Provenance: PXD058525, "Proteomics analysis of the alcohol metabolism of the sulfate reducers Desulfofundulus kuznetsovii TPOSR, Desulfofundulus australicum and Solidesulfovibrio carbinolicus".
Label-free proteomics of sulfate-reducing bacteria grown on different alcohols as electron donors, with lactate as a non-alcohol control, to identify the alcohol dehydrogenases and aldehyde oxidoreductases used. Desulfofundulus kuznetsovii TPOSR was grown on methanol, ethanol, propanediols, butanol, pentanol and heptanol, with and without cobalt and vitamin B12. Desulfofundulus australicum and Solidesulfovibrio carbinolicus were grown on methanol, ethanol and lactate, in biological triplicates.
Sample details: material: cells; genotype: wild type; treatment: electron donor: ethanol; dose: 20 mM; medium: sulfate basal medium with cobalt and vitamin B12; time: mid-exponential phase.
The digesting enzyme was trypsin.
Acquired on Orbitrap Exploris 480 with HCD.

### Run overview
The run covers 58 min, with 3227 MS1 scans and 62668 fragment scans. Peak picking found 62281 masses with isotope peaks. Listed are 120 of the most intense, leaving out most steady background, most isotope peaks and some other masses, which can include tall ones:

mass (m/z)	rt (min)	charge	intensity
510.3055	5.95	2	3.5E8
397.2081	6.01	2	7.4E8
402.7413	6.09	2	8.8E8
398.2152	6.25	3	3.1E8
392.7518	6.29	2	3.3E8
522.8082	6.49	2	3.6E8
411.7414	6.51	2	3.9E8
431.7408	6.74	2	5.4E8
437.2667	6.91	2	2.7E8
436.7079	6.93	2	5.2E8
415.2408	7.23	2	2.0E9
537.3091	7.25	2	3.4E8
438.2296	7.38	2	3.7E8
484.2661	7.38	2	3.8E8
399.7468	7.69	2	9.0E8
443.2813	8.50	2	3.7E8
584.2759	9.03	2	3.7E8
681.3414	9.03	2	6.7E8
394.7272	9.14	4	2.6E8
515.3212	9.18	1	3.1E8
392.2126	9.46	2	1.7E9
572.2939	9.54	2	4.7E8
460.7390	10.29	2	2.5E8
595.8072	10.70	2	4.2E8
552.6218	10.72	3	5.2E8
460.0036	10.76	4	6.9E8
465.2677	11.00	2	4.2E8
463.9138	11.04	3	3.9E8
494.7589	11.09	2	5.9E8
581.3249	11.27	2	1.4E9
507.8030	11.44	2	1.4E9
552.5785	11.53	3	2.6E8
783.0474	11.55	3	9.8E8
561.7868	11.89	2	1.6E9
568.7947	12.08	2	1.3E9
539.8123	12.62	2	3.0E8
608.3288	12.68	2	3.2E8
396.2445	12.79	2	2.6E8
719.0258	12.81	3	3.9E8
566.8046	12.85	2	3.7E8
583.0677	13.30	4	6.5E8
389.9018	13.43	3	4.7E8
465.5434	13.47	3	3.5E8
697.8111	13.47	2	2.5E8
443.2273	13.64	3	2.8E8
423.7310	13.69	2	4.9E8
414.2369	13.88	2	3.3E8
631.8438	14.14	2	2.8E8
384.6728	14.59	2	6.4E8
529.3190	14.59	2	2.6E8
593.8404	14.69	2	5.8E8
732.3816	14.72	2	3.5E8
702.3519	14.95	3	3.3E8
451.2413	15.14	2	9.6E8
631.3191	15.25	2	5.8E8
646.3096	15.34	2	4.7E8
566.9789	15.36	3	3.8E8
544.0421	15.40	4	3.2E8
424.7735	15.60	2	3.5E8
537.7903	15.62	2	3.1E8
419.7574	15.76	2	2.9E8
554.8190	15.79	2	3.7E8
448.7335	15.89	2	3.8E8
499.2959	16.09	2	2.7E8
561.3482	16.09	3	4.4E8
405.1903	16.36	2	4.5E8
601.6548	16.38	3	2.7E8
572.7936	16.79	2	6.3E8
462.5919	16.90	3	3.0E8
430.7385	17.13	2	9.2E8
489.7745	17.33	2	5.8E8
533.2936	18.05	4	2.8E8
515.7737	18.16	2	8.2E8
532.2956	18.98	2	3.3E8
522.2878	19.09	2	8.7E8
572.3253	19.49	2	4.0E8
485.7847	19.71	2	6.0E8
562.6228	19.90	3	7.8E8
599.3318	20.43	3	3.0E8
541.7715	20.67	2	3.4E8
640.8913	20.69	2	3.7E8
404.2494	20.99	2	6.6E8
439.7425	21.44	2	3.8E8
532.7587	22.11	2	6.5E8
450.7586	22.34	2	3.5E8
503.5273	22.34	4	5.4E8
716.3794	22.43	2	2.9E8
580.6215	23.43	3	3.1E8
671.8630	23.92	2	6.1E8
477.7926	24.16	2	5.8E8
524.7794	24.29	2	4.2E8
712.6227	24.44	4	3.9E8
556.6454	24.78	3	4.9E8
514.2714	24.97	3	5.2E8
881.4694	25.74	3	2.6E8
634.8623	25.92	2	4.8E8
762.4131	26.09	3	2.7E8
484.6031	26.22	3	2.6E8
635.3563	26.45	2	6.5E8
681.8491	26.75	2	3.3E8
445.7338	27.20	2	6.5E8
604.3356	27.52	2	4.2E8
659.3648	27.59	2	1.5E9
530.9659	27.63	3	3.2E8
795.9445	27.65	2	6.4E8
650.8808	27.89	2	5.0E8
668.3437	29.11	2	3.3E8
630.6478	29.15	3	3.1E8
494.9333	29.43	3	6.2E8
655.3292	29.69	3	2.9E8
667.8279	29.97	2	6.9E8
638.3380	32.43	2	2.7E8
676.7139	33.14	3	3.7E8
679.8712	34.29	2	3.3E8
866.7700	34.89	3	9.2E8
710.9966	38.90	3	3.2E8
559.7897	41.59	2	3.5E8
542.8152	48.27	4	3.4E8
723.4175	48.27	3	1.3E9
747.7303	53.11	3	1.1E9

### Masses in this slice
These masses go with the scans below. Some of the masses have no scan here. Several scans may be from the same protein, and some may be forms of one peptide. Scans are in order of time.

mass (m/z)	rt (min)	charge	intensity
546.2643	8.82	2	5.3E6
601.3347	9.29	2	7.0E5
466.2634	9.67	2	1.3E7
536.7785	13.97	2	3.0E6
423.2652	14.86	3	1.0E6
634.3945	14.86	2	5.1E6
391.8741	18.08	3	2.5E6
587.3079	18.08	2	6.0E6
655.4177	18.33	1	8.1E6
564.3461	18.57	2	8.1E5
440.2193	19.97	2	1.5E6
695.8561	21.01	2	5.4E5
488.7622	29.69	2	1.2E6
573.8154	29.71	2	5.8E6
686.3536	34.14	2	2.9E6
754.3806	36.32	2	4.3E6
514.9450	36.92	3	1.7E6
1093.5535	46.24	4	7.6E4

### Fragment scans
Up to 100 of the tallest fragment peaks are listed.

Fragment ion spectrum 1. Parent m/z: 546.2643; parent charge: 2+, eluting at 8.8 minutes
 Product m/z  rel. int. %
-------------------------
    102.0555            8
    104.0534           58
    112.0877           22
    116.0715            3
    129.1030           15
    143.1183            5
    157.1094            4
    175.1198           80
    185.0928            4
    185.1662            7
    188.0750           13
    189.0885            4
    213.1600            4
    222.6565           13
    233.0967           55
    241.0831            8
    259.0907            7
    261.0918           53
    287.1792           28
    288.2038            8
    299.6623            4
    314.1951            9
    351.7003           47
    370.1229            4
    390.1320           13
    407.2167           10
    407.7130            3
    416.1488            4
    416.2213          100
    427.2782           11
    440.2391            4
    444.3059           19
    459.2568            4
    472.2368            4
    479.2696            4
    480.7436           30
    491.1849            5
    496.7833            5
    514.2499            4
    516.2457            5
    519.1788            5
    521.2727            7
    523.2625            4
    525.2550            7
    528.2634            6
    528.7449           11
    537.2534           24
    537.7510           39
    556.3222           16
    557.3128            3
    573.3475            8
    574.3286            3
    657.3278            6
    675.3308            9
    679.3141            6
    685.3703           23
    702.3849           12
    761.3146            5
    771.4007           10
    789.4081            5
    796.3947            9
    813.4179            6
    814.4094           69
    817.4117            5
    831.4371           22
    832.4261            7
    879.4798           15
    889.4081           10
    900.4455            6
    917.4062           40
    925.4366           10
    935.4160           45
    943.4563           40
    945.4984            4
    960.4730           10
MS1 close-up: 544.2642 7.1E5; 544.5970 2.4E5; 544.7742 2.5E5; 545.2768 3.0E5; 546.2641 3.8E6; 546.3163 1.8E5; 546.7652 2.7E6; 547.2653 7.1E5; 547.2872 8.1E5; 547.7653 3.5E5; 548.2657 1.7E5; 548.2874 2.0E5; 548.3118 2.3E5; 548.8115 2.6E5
Matched peaks:
| m/z | ion |
|---|---|
| 175.1198 | y1 |
| 444.3059 | y3 |
| 573.3475 | y4 |
| 287.1792 | y4(2+) |
| 351.7003 | y5(2+) |
| 831.4371 | y6 |
| 416.2213 | y6(2+) |
| 960.4730 | y7 |
| 480.7436 | y7(2+) |
| 261.0918 | b2 |
| 390.1320 | b3 |
| 519.1788 | b4 |
| 917.4062 | b7 |
| 157.1094 | y1-18 |
| 314.1951 | y2-17 |
| 427.2782 | y3-17 |
| 556.3222 | y4-17 |
| 685.3703 | y5-17 |
| 813.4179 | y6-18 |
| 814.4094 | y6-17 |
| 407.2167 | y6-18(2+) |
| 407.7130 | y6-17(2+) |
| 943.4563 | y7-17 |
| 233.0967 | a2 |
| 491.1849 | a4 |
| 889.4081 | a7 |
| 537.2534 | parent-18(2+) |
| 537.7510 | parent-17(2+) |
| 102.0555 | imm(E) |
| 104.0534 | imm(M) |
| 112.0877 | imm(R-17) |
Candidate sequences:
1. MEEEELRR (confidence 0.98)

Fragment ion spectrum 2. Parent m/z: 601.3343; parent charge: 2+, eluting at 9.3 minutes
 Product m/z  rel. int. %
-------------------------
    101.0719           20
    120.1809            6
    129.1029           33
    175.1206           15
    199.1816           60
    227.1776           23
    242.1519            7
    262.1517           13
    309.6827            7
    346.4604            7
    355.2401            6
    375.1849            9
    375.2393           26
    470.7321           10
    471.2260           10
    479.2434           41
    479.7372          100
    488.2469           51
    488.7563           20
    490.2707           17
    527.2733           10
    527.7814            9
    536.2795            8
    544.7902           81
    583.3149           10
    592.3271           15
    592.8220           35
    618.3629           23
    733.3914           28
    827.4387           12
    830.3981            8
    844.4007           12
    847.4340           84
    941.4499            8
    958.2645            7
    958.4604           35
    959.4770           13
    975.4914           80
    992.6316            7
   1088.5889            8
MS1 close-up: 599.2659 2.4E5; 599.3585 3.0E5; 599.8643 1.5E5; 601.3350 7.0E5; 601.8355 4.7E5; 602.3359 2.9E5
Matched peaks:
| m/z | ion |
|---|---|
| 175.1206 | y1 |
| 262.1517 | y2 |
| 375.2393 | y3 |
| 490.2707 | y4 |
| 618.3629 | y5 |
| 309.6827 | y5(2+) |
| 733.3914 | y6 |
| 847.4340 | y7 |
| 975.4914 | y8 |
| 488.2469 | y8(2+) |
| 1088.5889 | y9 |
| 544.7902 | y9(2+) |
| 227.1776 | b2 |
| 355.2401 | b3 |
| 827.4387 | b7 |
| 830.3981 | y7-17 |
| 958.4604 | y8-17 |
| 479.2434 | y8-18(2+) |
| 479.7372 | y8-17(2+) |
| 536.2795 | y9-17(2+) |
| 199.1816 | a2 |
| 592.3271 | parent-18(2+) |
| 592.8220 | parent-17(2+) |
| 242.1519 | int. LQ |
| 471.2260 | int. LQND |
| 101.0719 | imm(Q) |
Candidate sequences:
1. LLQNDKDISR (confidence 0.99)

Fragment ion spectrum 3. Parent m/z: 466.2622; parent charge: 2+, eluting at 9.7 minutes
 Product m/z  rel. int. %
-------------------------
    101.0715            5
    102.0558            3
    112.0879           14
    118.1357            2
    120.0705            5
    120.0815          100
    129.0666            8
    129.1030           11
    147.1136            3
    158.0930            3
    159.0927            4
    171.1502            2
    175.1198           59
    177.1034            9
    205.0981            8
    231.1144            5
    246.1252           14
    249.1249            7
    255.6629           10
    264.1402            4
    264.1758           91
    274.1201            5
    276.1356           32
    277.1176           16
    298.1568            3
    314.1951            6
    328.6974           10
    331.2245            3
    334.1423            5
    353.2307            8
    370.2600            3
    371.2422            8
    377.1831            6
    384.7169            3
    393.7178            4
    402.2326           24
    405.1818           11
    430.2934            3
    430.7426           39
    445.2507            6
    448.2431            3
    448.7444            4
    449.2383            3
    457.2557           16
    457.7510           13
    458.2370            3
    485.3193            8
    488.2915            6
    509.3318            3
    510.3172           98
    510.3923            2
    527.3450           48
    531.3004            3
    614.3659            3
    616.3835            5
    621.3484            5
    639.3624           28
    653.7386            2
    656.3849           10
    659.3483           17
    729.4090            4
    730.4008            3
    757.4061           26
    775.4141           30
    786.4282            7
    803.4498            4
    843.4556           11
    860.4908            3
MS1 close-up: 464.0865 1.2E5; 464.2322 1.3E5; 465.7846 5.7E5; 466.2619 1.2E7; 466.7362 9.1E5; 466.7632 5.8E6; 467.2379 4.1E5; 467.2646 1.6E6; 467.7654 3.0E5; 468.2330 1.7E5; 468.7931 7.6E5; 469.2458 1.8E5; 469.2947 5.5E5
Matched peaks:
| m/z | ion |
|---|---|
| 175.1198 | y1 |
| 331.2245 | y2 |
| 430.2934 | y3 |
| 527.3450 | y4 |
| 264.1758 | y4(2+) |
| 656.3849 | y5 |
| 328.6974 | y5(2+) |
| 803.4498 | y6 |
| 402.2326 | y6(2+) |
| 430.7426 | y7(2+) |
| 129.0666 | b2 |
| 276.1356 | b3 |
| 405.1818 | b4 |
| 757.4061 | b7 |
| 158.0930 | y1-17 |
| 314.1951 | y2-17 |
| 509.3318 | y4-18 |
| 510.3172 | y4-17 |
| 255.6629 | y4-17(2+) |
| 639.3624 | y5-17 |
| 786.4282 | y6-17 |
| 393.7178 | y6-17(2+) |
| 843.4556 | y7-17 |
| 101.0715 | a2 |
| 377.1831 | a4 |
| 729.4090 | a7 |
| 457.2557 | parent-18(2+) |
| 457.7510 | parent-17(2+) |
| 177.1034 | int. GF-28 |
| 205.0981 | int. GF |
| 249.1249 | int. FE-28 |
| 277.1176 | int. FE |
| 334.1423 | int. GFE |
| 353.2307 | int. PVR |
| 102.0558 | imm(E) |
| 112.0879 | imm(R-17) |
| 120.0815 | imm(F) |
Candidate sequences:
1. AGFEPVRR (confidence 0.99)

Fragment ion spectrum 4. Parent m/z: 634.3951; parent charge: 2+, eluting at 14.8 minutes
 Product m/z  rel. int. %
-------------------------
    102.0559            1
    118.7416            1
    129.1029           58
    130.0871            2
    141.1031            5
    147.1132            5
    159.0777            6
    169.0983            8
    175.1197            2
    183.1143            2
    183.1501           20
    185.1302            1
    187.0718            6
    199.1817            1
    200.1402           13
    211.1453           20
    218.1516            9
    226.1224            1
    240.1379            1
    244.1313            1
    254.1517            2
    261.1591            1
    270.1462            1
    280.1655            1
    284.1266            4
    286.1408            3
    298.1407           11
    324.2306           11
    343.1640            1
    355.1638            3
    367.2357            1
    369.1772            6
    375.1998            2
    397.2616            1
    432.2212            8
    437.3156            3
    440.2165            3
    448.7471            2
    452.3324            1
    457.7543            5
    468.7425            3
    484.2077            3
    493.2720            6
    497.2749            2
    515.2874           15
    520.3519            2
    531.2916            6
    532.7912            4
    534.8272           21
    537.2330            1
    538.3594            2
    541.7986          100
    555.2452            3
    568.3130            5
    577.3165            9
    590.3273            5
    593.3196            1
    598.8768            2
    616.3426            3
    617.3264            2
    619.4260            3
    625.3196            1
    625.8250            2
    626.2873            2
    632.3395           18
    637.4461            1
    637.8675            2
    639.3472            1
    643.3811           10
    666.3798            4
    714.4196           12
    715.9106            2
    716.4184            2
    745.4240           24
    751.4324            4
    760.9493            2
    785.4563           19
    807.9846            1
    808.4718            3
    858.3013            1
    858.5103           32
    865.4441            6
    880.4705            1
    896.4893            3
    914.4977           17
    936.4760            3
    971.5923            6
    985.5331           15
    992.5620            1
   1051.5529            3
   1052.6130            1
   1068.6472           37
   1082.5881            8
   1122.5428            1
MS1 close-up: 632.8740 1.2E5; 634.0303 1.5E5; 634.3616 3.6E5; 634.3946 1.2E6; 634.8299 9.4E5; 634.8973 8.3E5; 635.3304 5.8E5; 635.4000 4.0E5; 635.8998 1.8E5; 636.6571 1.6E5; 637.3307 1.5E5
Matched peaks:
| m/z | ion |
|---|---|
| 147.1132 | y1 |
| 261.1591 | y2 |
| 375.1998 | y3 |
| 432.2212 | y4 |
| 531.2916 | y5 |
| 632.3395 | y6 |
| 745.4240 | y7 |
| 858.5103 | y8 |
| 971.5923 | y9 |
| 1068.6472 | y10 |
| 534.8272 | y10(2+) |
| 598.8768 | y11(2+) |
| 200.1402 | b2 |
| 129.1029 | y1-18 |
| 130.0871 | y1-17 |
| 244.1313 | y2-17 |
| 183.1143 | b2-17 |
| 280.1655 | b3-17 |
| 619.4260 | b6-17 |
| 324.2306 | int. PII |
| 437.3156 | int. PIII |
| 538.3594 | int. PIIIT |
Candidate sequences:
1. AKPIIITVGNNK (confidence 0.99)

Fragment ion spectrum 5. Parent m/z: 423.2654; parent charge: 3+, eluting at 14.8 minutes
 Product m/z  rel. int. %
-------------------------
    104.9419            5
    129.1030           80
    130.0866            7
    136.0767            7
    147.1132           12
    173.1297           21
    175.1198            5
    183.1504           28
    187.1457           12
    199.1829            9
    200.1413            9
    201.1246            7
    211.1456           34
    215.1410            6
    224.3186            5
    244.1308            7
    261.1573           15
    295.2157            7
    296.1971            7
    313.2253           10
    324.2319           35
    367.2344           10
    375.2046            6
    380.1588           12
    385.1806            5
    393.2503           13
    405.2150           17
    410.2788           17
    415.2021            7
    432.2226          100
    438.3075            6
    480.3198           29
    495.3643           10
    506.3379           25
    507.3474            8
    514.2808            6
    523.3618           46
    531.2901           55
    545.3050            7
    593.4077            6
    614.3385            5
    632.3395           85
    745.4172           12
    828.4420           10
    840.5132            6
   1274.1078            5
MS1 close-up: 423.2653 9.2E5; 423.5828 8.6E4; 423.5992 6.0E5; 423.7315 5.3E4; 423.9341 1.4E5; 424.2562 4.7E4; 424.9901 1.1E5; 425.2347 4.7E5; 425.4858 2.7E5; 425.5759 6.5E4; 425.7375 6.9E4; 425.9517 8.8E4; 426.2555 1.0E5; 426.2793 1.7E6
Same neutral mass as scan 4, at another charge and at about the same time. Shared peaks include that scan's b2, y1, y2, y3, y4, y5, y6 and y7.
Matched peaks:
| m/z | ion |
|---|---|
| 147.1132 | y1 |
| 261.1573 | y2 |
| 375.2046 | y3 |
| 432.2226 | y4 |
| 531.2901 | y5 |
| 632.3395 | y6 |
| 745.4172 | y7 |
| 200.1413 | b2 |
| 410.2788 | b4 |
| 523.3618 | b5 |
| 129.1030 | y1-18 |
| 130.0866 | y1-17 |
| 244.1308 | y2-17 |
| 415.2021 | y4-17 |
| 614.3385 | y6-18 |
| 393.2503 | b4-17 |
| 506.3379 | b5-17 |
| 495.3643 | a5 |
| 173.1297 | int. TV-28 |
| 183.1504 | int. PI-28 |
| 187.1457 | int. IT-28 |
| 201.1246 | int. TV |
| 211.1456 | int. PI |
| 215.1410 | int. IT |
| 324.2319 | int. PII |
Candidate sequences:
1. AKPIIITVGNNK (confidence 0.98)

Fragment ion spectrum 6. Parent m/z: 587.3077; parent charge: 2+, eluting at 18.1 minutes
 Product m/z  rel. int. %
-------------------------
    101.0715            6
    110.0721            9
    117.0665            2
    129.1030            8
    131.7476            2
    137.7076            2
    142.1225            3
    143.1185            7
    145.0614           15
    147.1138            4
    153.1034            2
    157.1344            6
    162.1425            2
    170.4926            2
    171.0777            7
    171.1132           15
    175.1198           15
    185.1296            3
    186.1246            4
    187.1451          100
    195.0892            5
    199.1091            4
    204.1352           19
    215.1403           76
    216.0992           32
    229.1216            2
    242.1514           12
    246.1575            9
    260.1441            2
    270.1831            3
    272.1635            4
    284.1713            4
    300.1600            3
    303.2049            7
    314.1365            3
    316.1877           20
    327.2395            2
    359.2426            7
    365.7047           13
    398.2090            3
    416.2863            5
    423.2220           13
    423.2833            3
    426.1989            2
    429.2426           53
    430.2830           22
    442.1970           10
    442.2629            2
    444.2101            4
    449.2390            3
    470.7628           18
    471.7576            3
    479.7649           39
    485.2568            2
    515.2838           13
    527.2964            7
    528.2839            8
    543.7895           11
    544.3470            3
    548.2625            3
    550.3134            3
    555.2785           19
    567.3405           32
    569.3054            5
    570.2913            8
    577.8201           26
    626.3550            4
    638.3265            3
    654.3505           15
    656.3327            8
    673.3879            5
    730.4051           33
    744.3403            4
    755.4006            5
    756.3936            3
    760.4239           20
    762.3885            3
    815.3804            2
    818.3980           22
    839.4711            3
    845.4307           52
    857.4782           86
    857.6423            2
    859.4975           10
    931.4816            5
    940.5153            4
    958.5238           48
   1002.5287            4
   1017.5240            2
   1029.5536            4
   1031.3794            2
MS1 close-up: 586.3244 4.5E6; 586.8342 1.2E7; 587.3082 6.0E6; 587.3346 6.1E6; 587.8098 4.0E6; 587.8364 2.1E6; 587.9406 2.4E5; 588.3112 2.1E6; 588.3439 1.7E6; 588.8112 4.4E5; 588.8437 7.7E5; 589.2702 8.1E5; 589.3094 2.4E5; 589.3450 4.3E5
Matched peaks:
| m/z | ion |
|---|---|
| 175.1198 | y1 |
| 246.1575 | y2 |
| 359.2426 | y3 |
| 430.2830 | y4 |
| 567.3405 | y5 |
| 284.1713 | y5(2+) |
| 730.4051 | y6 |
| 365.7047 | y6(2+) |
| 845.4307 | y7 |
| 423.2220 | y7(2+) |
| 958.5238 | y8 |
| 479.7649 | y8(2+) |
| 1029.5536 | y9 |
| 515.2838 | y9(2+) |
| 543.7895 | y10(2+) |
| 145.0614 | b2 |
| 216.0992 | b3 |
| 444.2101 | b5 |
| 744.3403 | b7 |
| 815.3804 | b8 |
| 550.3134 | y5-17 |
| 940.5153 | y8-18 |
| 470.7628 | y8-18(2+) |
| 426.1989 | b5-18 |
| 117.0665 | a2 |
| 242.1514 | int. GAL |
| 300.1600 | int. ALD |
| 485.2568 | int. YHAL |
| 110.0721 | imm(H) |
Candidate sequences:
1. SGALDYHALAR (confidence 0.99)
Looks chimeric with: TLTPSEQLVGK, charge 2, m/z 586.83; its peaks: y1 147.1138, y2 204.1352, b2 215.1403, y3 303.2049, b3 316.1877, y4 416.2863, y5 544.3470, y6 673.3879, y7 760.4239, y8 857.4782

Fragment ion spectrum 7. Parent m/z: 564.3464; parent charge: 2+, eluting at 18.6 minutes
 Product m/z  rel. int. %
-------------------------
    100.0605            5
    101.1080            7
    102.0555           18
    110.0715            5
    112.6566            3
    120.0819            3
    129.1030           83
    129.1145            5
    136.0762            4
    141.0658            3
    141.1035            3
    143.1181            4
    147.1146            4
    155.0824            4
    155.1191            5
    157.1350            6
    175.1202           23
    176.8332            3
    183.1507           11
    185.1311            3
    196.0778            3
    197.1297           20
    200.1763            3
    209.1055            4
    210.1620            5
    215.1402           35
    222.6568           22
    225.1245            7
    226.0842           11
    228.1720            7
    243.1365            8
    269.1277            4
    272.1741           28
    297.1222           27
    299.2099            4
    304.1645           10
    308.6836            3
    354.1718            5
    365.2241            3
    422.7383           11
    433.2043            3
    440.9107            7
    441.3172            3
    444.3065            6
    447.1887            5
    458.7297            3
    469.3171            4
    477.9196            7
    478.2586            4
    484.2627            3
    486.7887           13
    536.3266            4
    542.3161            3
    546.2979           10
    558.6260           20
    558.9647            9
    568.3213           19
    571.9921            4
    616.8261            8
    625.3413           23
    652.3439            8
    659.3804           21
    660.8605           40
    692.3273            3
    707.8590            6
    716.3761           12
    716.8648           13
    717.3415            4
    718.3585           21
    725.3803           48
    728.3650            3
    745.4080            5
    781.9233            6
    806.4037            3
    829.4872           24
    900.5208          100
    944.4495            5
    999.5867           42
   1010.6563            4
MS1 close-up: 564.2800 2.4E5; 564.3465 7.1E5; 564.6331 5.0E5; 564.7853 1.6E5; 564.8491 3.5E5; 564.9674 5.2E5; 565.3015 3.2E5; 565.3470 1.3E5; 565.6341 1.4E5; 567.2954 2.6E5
Matched peaks:
| m/z | ion |
|---|---|
| 175.1202 | y1 |
| 304.1645 | y2 |
| 433.2043 | y3 |
| 546.2979 | y4 |
| 659.3804 | y5 |
| 829.4872 | y7 |
| 900.5208 | y8 |
| 999.5867 | y9 |
| 228.1720 | b2 |
| 299.2099 | b3 |
| 469.3171 | b5 |
| 210.1620 | b2-18 |
| 101.1080 | a1 |
| 200.1763 | a2 |
| 102.0555 | imm(E) |
| 129.1145 | imm(R) |
Candidate sequences:
1. KVAGILLEER (confidence 0.99)

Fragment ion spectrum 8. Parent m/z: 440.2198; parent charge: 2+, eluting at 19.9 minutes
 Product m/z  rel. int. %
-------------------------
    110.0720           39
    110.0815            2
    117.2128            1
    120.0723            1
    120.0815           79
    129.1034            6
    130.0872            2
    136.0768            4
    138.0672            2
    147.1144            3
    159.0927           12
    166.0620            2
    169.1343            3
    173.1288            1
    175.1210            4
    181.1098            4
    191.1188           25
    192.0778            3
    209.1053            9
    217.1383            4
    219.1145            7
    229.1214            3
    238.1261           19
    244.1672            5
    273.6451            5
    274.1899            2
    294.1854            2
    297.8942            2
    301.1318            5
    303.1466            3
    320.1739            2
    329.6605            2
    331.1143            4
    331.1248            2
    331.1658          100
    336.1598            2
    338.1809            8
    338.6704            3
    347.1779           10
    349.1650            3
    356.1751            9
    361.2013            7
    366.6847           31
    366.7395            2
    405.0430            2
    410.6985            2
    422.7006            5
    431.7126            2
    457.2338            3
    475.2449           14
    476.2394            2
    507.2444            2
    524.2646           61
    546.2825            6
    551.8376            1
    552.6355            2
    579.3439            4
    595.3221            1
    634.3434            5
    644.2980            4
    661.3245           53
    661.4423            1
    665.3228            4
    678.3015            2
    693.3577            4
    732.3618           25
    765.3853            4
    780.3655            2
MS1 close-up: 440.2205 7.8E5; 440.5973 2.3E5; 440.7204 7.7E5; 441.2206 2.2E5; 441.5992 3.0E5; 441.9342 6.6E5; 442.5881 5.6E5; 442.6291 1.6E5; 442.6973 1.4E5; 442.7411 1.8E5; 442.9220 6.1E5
Matched peaks: no assignments
Candidate sequences: no peptide assigned

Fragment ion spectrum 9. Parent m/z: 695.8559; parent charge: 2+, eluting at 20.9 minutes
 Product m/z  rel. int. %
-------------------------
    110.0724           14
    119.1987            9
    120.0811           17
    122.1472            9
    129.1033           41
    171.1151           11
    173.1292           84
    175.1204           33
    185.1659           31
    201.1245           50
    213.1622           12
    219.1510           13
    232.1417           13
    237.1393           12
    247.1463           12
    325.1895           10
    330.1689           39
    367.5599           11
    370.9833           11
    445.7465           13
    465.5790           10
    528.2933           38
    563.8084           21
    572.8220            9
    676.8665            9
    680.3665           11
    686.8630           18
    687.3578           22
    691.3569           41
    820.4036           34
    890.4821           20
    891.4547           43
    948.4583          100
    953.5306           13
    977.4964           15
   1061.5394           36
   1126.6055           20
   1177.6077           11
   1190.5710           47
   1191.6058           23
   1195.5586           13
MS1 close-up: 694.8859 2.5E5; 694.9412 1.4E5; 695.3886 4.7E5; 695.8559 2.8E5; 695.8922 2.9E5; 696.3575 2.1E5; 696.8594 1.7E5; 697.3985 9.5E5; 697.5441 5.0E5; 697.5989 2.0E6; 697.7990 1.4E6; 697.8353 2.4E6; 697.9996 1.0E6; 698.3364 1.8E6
Matched peaks:
| m/z | ion |
|---|---|
| 175.1204 | y1 |
| 232.1417 | y2 |
| 528.2933 | y6 |
| 691.3569 | y7 |
| 820.4036 | y8 |
| 948.4583 | y10 |
| 1061.5394 | y11 |
| 1190.5710 | y12 |
| 201.1245 | b2 |
| 330.1689 | b3 |
| 173.1292 | a2 |
| 171.1151 | int. LG |
Candidate sequences:
1. TVELGAEYGPAAGR (confidence 0.99)

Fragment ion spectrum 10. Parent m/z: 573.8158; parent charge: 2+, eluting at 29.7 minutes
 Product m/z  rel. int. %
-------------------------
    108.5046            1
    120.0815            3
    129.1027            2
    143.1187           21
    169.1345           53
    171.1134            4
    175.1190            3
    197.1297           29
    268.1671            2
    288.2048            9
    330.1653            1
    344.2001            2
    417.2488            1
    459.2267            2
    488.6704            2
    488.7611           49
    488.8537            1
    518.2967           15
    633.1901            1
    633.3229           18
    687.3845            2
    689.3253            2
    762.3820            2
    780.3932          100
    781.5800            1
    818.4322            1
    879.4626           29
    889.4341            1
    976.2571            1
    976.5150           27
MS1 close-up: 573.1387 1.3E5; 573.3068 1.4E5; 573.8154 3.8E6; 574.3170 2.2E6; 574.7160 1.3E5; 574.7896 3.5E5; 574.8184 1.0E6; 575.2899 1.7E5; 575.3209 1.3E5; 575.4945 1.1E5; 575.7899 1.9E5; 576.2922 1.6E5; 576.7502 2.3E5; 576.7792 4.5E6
Matched peaks:
| m/z | ion |
|---|---|
| 175.1190 | y1 |
| 288.2048 | y2 |
| 417.2488 | y3 |
| 518.2967 | y4 |
| 633.3229 | y5 |
| 780.3932 | y6 |
| 879.4626 | y7 |
| 976.5150 | y8 |
| 488.7611 | y8(2+) |
| 171.1134 | b2 |
| 268.1671 | b3 |
| 762.3820 | y6-18 |
| 143.1187 | a2 |
| 169.1345 | int. PV-28 |
| 197.1297 | int. PV |
| 344.2001 | int. PVF |
| 459.2267 | int. PVFD |
| 120.0815 | imm(F) |
Candidate sequences:
1. GIPVFDTEIR (confidence 0.99)

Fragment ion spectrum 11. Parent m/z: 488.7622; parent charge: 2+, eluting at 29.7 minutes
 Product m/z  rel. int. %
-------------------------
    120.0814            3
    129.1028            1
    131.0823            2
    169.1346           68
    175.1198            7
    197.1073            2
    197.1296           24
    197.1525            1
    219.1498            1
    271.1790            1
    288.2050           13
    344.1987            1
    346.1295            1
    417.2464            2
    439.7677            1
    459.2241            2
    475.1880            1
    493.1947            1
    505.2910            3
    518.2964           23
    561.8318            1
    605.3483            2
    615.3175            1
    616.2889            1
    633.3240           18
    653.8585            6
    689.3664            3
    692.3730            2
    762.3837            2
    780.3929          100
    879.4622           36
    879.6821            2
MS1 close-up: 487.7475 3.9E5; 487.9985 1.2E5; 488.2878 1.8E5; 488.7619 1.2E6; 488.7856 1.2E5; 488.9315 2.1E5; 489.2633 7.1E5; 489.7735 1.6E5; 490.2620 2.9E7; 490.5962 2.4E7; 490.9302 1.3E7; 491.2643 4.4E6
Compared with scan 10, this peptide measures about 170.11 Da lighter. The two peak together, so the shorter may have broken off the longer in the ion source. The peaks in common include that scan's y1, y2, y3, y4, y5, y6 and y7.
Matched peaks:
| m/z | ion |
|---|---|
| 175.1198 | y1 |
| 288.2050 | y2 |
| 417.2464 | y3 |
| 518.2964 | y4 |
| 633.3240 | y5 |
| 780.3929 | y6 |
| 879.4622 | y7 |
| 197.1296 | b2 |
| 344.1987 | b3 |
| 459.2241 | b4 |
| 271.1790 | y2-17 |
| 615.3175 | y5-18 |
| 762.3837 | y6-18 |
| 169.1346 | a2 |
| 346.1295 | int. DTE |
| 493.1947 | int. FDTE |
| 120.0814 | imm(F) |
Candidate sequences:
1. PVFDTEIR (confidence 0.99)

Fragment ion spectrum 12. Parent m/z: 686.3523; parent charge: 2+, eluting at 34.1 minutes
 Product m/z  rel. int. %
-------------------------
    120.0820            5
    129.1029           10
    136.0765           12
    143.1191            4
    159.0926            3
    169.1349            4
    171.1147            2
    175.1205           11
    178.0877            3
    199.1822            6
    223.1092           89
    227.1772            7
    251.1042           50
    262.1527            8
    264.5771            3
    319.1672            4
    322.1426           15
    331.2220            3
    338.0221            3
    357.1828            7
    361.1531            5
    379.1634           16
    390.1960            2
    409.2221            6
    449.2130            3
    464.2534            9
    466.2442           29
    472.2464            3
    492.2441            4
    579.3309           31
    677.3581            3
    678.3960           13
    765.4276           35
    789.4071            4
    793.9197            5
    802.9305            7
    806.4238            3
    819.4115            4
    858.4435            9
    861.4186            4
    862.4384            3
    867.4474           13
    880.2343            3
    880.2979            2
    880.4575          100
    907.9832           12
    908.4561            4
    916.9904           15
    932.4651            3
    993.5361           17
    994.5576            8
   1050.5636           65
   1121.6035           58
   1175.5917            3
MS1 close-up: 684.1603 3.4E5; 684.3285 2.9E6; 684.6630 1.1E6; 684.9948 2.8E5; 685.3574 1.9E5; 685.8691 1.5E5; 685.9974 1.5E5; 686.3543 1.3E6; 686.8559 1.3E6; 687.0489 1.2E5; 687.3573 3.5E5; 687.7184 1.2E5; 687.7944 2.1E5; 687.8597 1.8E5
Matched peaks:
| m/z | ion |
|---|---|
| 175.1205 | y1 |
| 262.1527 | y2 |
| 409.2221 | y3 |
| 466.2442 | y4 |
| 579.3309 | y5 |
| 678.3960 | y6 |
| 765.4276 | y7 |
| 880.4575 | y8 |
| 993.5361 | y9 |
| 1050.5636 | y10 |
| 1121.6035 | y11 |
| 251.1042 | b2 |
| 322.1426 | b3 |
| 379.1634 | b4 |
| 492.2441 | b5 |
| 449.2130 | y4-17 |
| 361.1531 | b4-18 |
| 223.1092 | a2 |
| 464.2534 | a5 |
| 143.1191 | int. GI-28 |
| 171.1147 | int. GI |
| 120.0820 | imm(F) |
| 136.0765 | imm(Y) |
Candidate sequences:
1. SYAGIDSVLGFSR (confidence 0.99)

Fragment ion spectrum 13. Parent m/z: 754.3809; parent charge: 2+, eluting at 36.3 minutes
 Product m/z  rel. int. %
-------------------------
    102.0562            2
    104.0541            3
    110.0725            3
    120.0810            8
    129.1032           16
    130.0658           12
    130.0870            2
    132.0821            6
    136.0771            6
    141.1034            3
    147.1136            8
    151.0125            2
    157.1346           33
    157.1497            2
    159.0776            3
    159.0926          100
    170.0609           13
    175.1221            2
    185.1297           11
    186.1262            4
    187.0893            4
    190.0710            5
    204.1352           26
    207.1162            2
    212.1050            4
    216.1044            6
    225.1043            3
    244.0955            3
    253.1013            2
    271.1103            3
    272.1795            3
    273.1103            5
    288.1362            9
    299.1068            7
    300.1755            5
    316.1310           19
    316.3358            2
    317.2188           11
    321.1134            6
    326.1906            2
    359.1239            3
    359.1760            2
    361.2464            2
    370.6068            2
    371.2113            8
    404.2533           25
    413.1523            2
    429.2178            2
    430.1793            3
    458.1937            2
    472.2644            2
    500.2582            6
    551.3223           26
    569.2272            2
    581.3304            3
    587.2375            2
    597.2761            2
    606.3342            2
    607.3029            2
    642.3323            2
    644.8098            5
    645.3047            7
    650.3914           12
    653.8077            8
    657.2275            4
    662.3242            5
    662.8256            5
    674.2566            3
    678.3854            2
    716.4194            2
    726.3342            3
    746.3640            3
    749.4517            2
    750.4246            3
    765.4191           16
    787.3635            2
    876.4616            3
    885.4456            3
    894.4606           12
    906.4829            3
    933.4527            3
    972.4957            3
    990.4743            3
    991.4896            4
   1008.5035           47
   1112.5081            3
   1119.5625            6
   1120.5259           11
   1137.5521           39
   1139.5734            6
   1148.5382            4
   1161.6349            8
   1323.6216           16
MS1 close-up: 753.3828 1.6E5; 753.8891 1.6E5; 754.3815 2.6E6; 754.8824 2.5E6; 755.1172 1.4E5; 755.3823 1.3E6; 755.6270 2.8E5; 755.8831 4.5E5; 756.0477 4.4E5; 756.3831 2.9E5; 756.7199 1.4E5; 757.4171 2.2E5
Matched peaks:
| m/z | ion |
|---|---|
| 147.1136 | y1 |
| 204.1352 | y2 |
| 317.2188 | y3 |
| 404.2533 | y4 |
| 551.3223 | y5 |
| 650.3914 | y6 |
| 765.4191 | y7 |
| 894.4606 | y8 |
| 1008.5035 | y9 |
| 1137.5521 | y10 |
| 1323.6216 | y11 |
| 662.3242 | y11(2+) |
| 185.1297 | b2 |
| 371.2113 | b3 |
| 500.2582 | b4 |
| 129.1032 | y1-18 |
| 130.0870 | y1-17 |
| 186.1262 | y2-18 |
| 876.4616 | y8-18 |
| 991.4896 | y9-17 |
| 1120.5259 | y10-17 |
| 653.8077 | y11-17(2+) |
| 597.2761 | b5-17 |
| 157.1346 | a2 |
| 244.0955 | int. EN |
| 288.1362 | int. WE-28 |
| 316.1310 | int. WE |
| 359.1239 | int. NED |
| 429.2178 | int. LWE |
| 458.1937 | int. NEDV |
| 102.0562 | imm(E) |
| 120.0810 | imm(F) |
| 159.0926 | imm(W) |
| 662.8256 | y11(2+) M+1 |
Candidate sequences:
1. ALWENEDVFSLGK (confidence 0.99)

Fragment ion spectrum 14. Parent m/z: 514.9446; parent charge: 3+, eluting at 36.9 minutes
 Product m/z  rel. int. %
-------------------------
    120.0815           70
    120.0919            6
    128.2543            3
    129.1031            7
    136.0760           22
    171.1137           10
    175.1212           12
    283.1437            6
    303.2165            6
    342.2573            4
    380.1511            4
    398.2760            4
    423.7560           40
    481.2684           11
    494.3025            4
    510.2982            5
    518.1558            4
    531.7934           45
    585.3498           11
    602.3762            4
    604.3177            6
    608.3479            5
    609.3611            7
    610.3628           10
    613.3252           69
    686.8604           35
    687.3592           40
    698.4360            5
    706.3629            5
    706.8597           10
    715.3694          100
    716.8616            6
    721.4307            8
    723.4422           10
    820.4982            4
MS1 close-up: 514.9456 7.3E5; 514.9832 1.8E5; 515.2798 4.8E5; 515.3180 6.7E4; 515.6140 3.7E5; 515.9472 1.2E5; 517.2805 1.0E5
Matched peaks:
| m/z | ion |
|---|---|
| 175.1212 | y1 |
| 602.3762 | y5 |
| 423.7560 | y7(2+) |
| 481.2684 | y8(2+) |
| 531.7934 | y9(2+) |
| 613.3252 | y10(2+) |
| 686.8604 | y11(2+) |
| 715.3694 | y12(2+) |
| 171.1137 | b2 |
| 585.3498 | y5-17 |
| 698.4360 | y6-17 |
| 604.3177 | y10-18(2+) |
| 706.3629 | y12-18(2+) |
| 706.8597 | y12-17(2+) |
| 120.0815 | imm(F) |
| 136.0760 | imm(Y) |
| 687.3592 | y11(2+) M+1 |
Candidate sequences:
1. LGFYTDMLSALRR (confidence 0.99)
Looks chimeric with: KGVIPDIVINALYK, charge 3, m/z 514.98; its peaks: b4 398.2760, y4 494.3025, y5 608.3479, b6 610.3628, y6 721.4307, b7 723.4422, y7 820.4982

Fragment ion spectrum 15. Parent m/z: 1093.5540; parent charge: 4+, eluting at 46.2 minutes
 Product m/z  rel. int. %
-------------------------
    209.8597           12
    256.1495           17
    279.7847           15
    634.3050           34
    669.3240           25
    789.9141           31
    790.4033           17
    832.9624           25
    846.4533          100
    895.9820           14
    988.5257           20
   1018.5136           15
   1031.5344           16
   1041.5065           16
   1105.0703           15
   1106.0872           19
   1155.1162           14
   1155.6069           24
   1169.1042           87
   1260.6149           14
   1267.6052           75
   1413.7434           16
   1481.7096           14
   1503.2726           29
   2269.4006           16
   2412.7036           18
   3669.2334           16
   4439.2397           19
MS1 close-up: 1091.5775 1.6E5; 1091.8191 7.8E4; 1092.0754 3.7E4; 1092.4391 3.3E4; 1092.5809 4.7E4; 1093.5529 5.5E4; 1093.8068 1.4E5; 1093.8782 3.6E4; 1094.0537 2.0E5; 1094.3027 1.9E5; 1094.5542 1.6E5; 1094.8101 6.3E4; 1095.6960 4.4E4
Matched peaks:
| m/z | ion |
|---|---|
| 1041.5065 | y8 |
| 1267.6052 | y10 |
| 634.3050 | y10(2+) |
| 1481.7096 | y12 |
| 789.9141 | b14(2+) |
| 846.4533 | b15(2+) |
| 1031.5344 | b18(2+) |
| 1105.0703 | b19(2+) |
| 1169.1042 | b20(2+) |
| 1503.2726 | b27(2+) |
| 1413.7434 | b13-18 |
Candidate sequences:
1. IRDLQDRTGGFTAFIPWSFQPGNTALDVPETSSWEYLR (confidence 0.60)

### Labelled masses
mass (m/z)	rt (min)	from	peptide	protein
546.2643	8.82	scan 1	MEEEELRR	mqnC
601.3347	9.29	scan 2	LLQNDKDISR	ParA family protein (A0A4P6HR68)
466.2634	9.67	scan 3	AGFEPVRR	mqnC
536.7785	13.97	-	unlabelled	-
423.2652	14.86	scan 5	AKPIIITVGNNK	ParA family protein (A0A4P6HR68)
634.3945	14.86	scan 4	AKPIIITVGNNK	ParA family protein (A0A4P6HR68)
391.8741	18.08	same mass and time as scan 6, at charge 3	SGALDYHALAR	ParA family protein (A0A4P6HR68)
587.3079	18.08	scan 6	SGALDYHALAR	ParA family protein (A0A4P6HR68)
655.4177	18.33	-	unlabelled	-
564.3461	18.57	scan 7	KVAGILLEER	BPL/LPL catalytic domain-containing protein (A0A4P6HS25)
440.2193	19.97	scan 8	unlabelled	-
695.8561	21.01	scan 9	TVELGAEYGPAAGR	BPL/LPL catalytic domain-containing protein (A0A4P6HS25)
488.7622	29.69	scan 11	PVFDTEIR	ParA family protein (A0A4P6HR68)
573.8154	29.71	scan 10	GIPVFDTEIR	ParA family protein (A0A4P6HR68)
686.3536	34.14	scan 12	SYAGIDSVLGFSR	ParA family protein (A0A4P6HR68)
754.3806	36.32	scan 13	ALWENEDVFSLGK	mqnC
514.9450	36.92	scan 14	LGFYTDMLSALRR	mqnC
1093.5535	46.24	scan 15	IRDLQDRTGGFTAFIPWSFQPGNTALDVPETSSWEYLR (uncertain)	mqnC, if the peptide is right

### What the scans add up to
- Scans 1, 3, 13 and 14: 4 peptides of Cyclic dehypoxanthine futalosine synthase (mqnC, A0A4V0YQV2, Solidesulfovibrio carbinolicus). These scans cover residues 16-28, 110-122, 319-326 and 331-338 of its 347 residues. Scan 15 may belong here too.
- Scans 2, 4, 5, 6, 10, 11 and 12: 6 peptides of ParA family protein (C3Y92_20505, A0A4P6HR68, Solidesulfovibrio carbinolicus). These scans cover residues 2-13, 102-124, 214-223 and 246-256 of its 266 residues.
- Scans 7 and 9: 2 peptides of BPL/LPL catalytic domain-containing protein (C3Y92_12895, A0A4P6HS25, Solidesulfovibrio carbinolicus). These scans cover residues 49-62 and 178-187 of its 316 residues.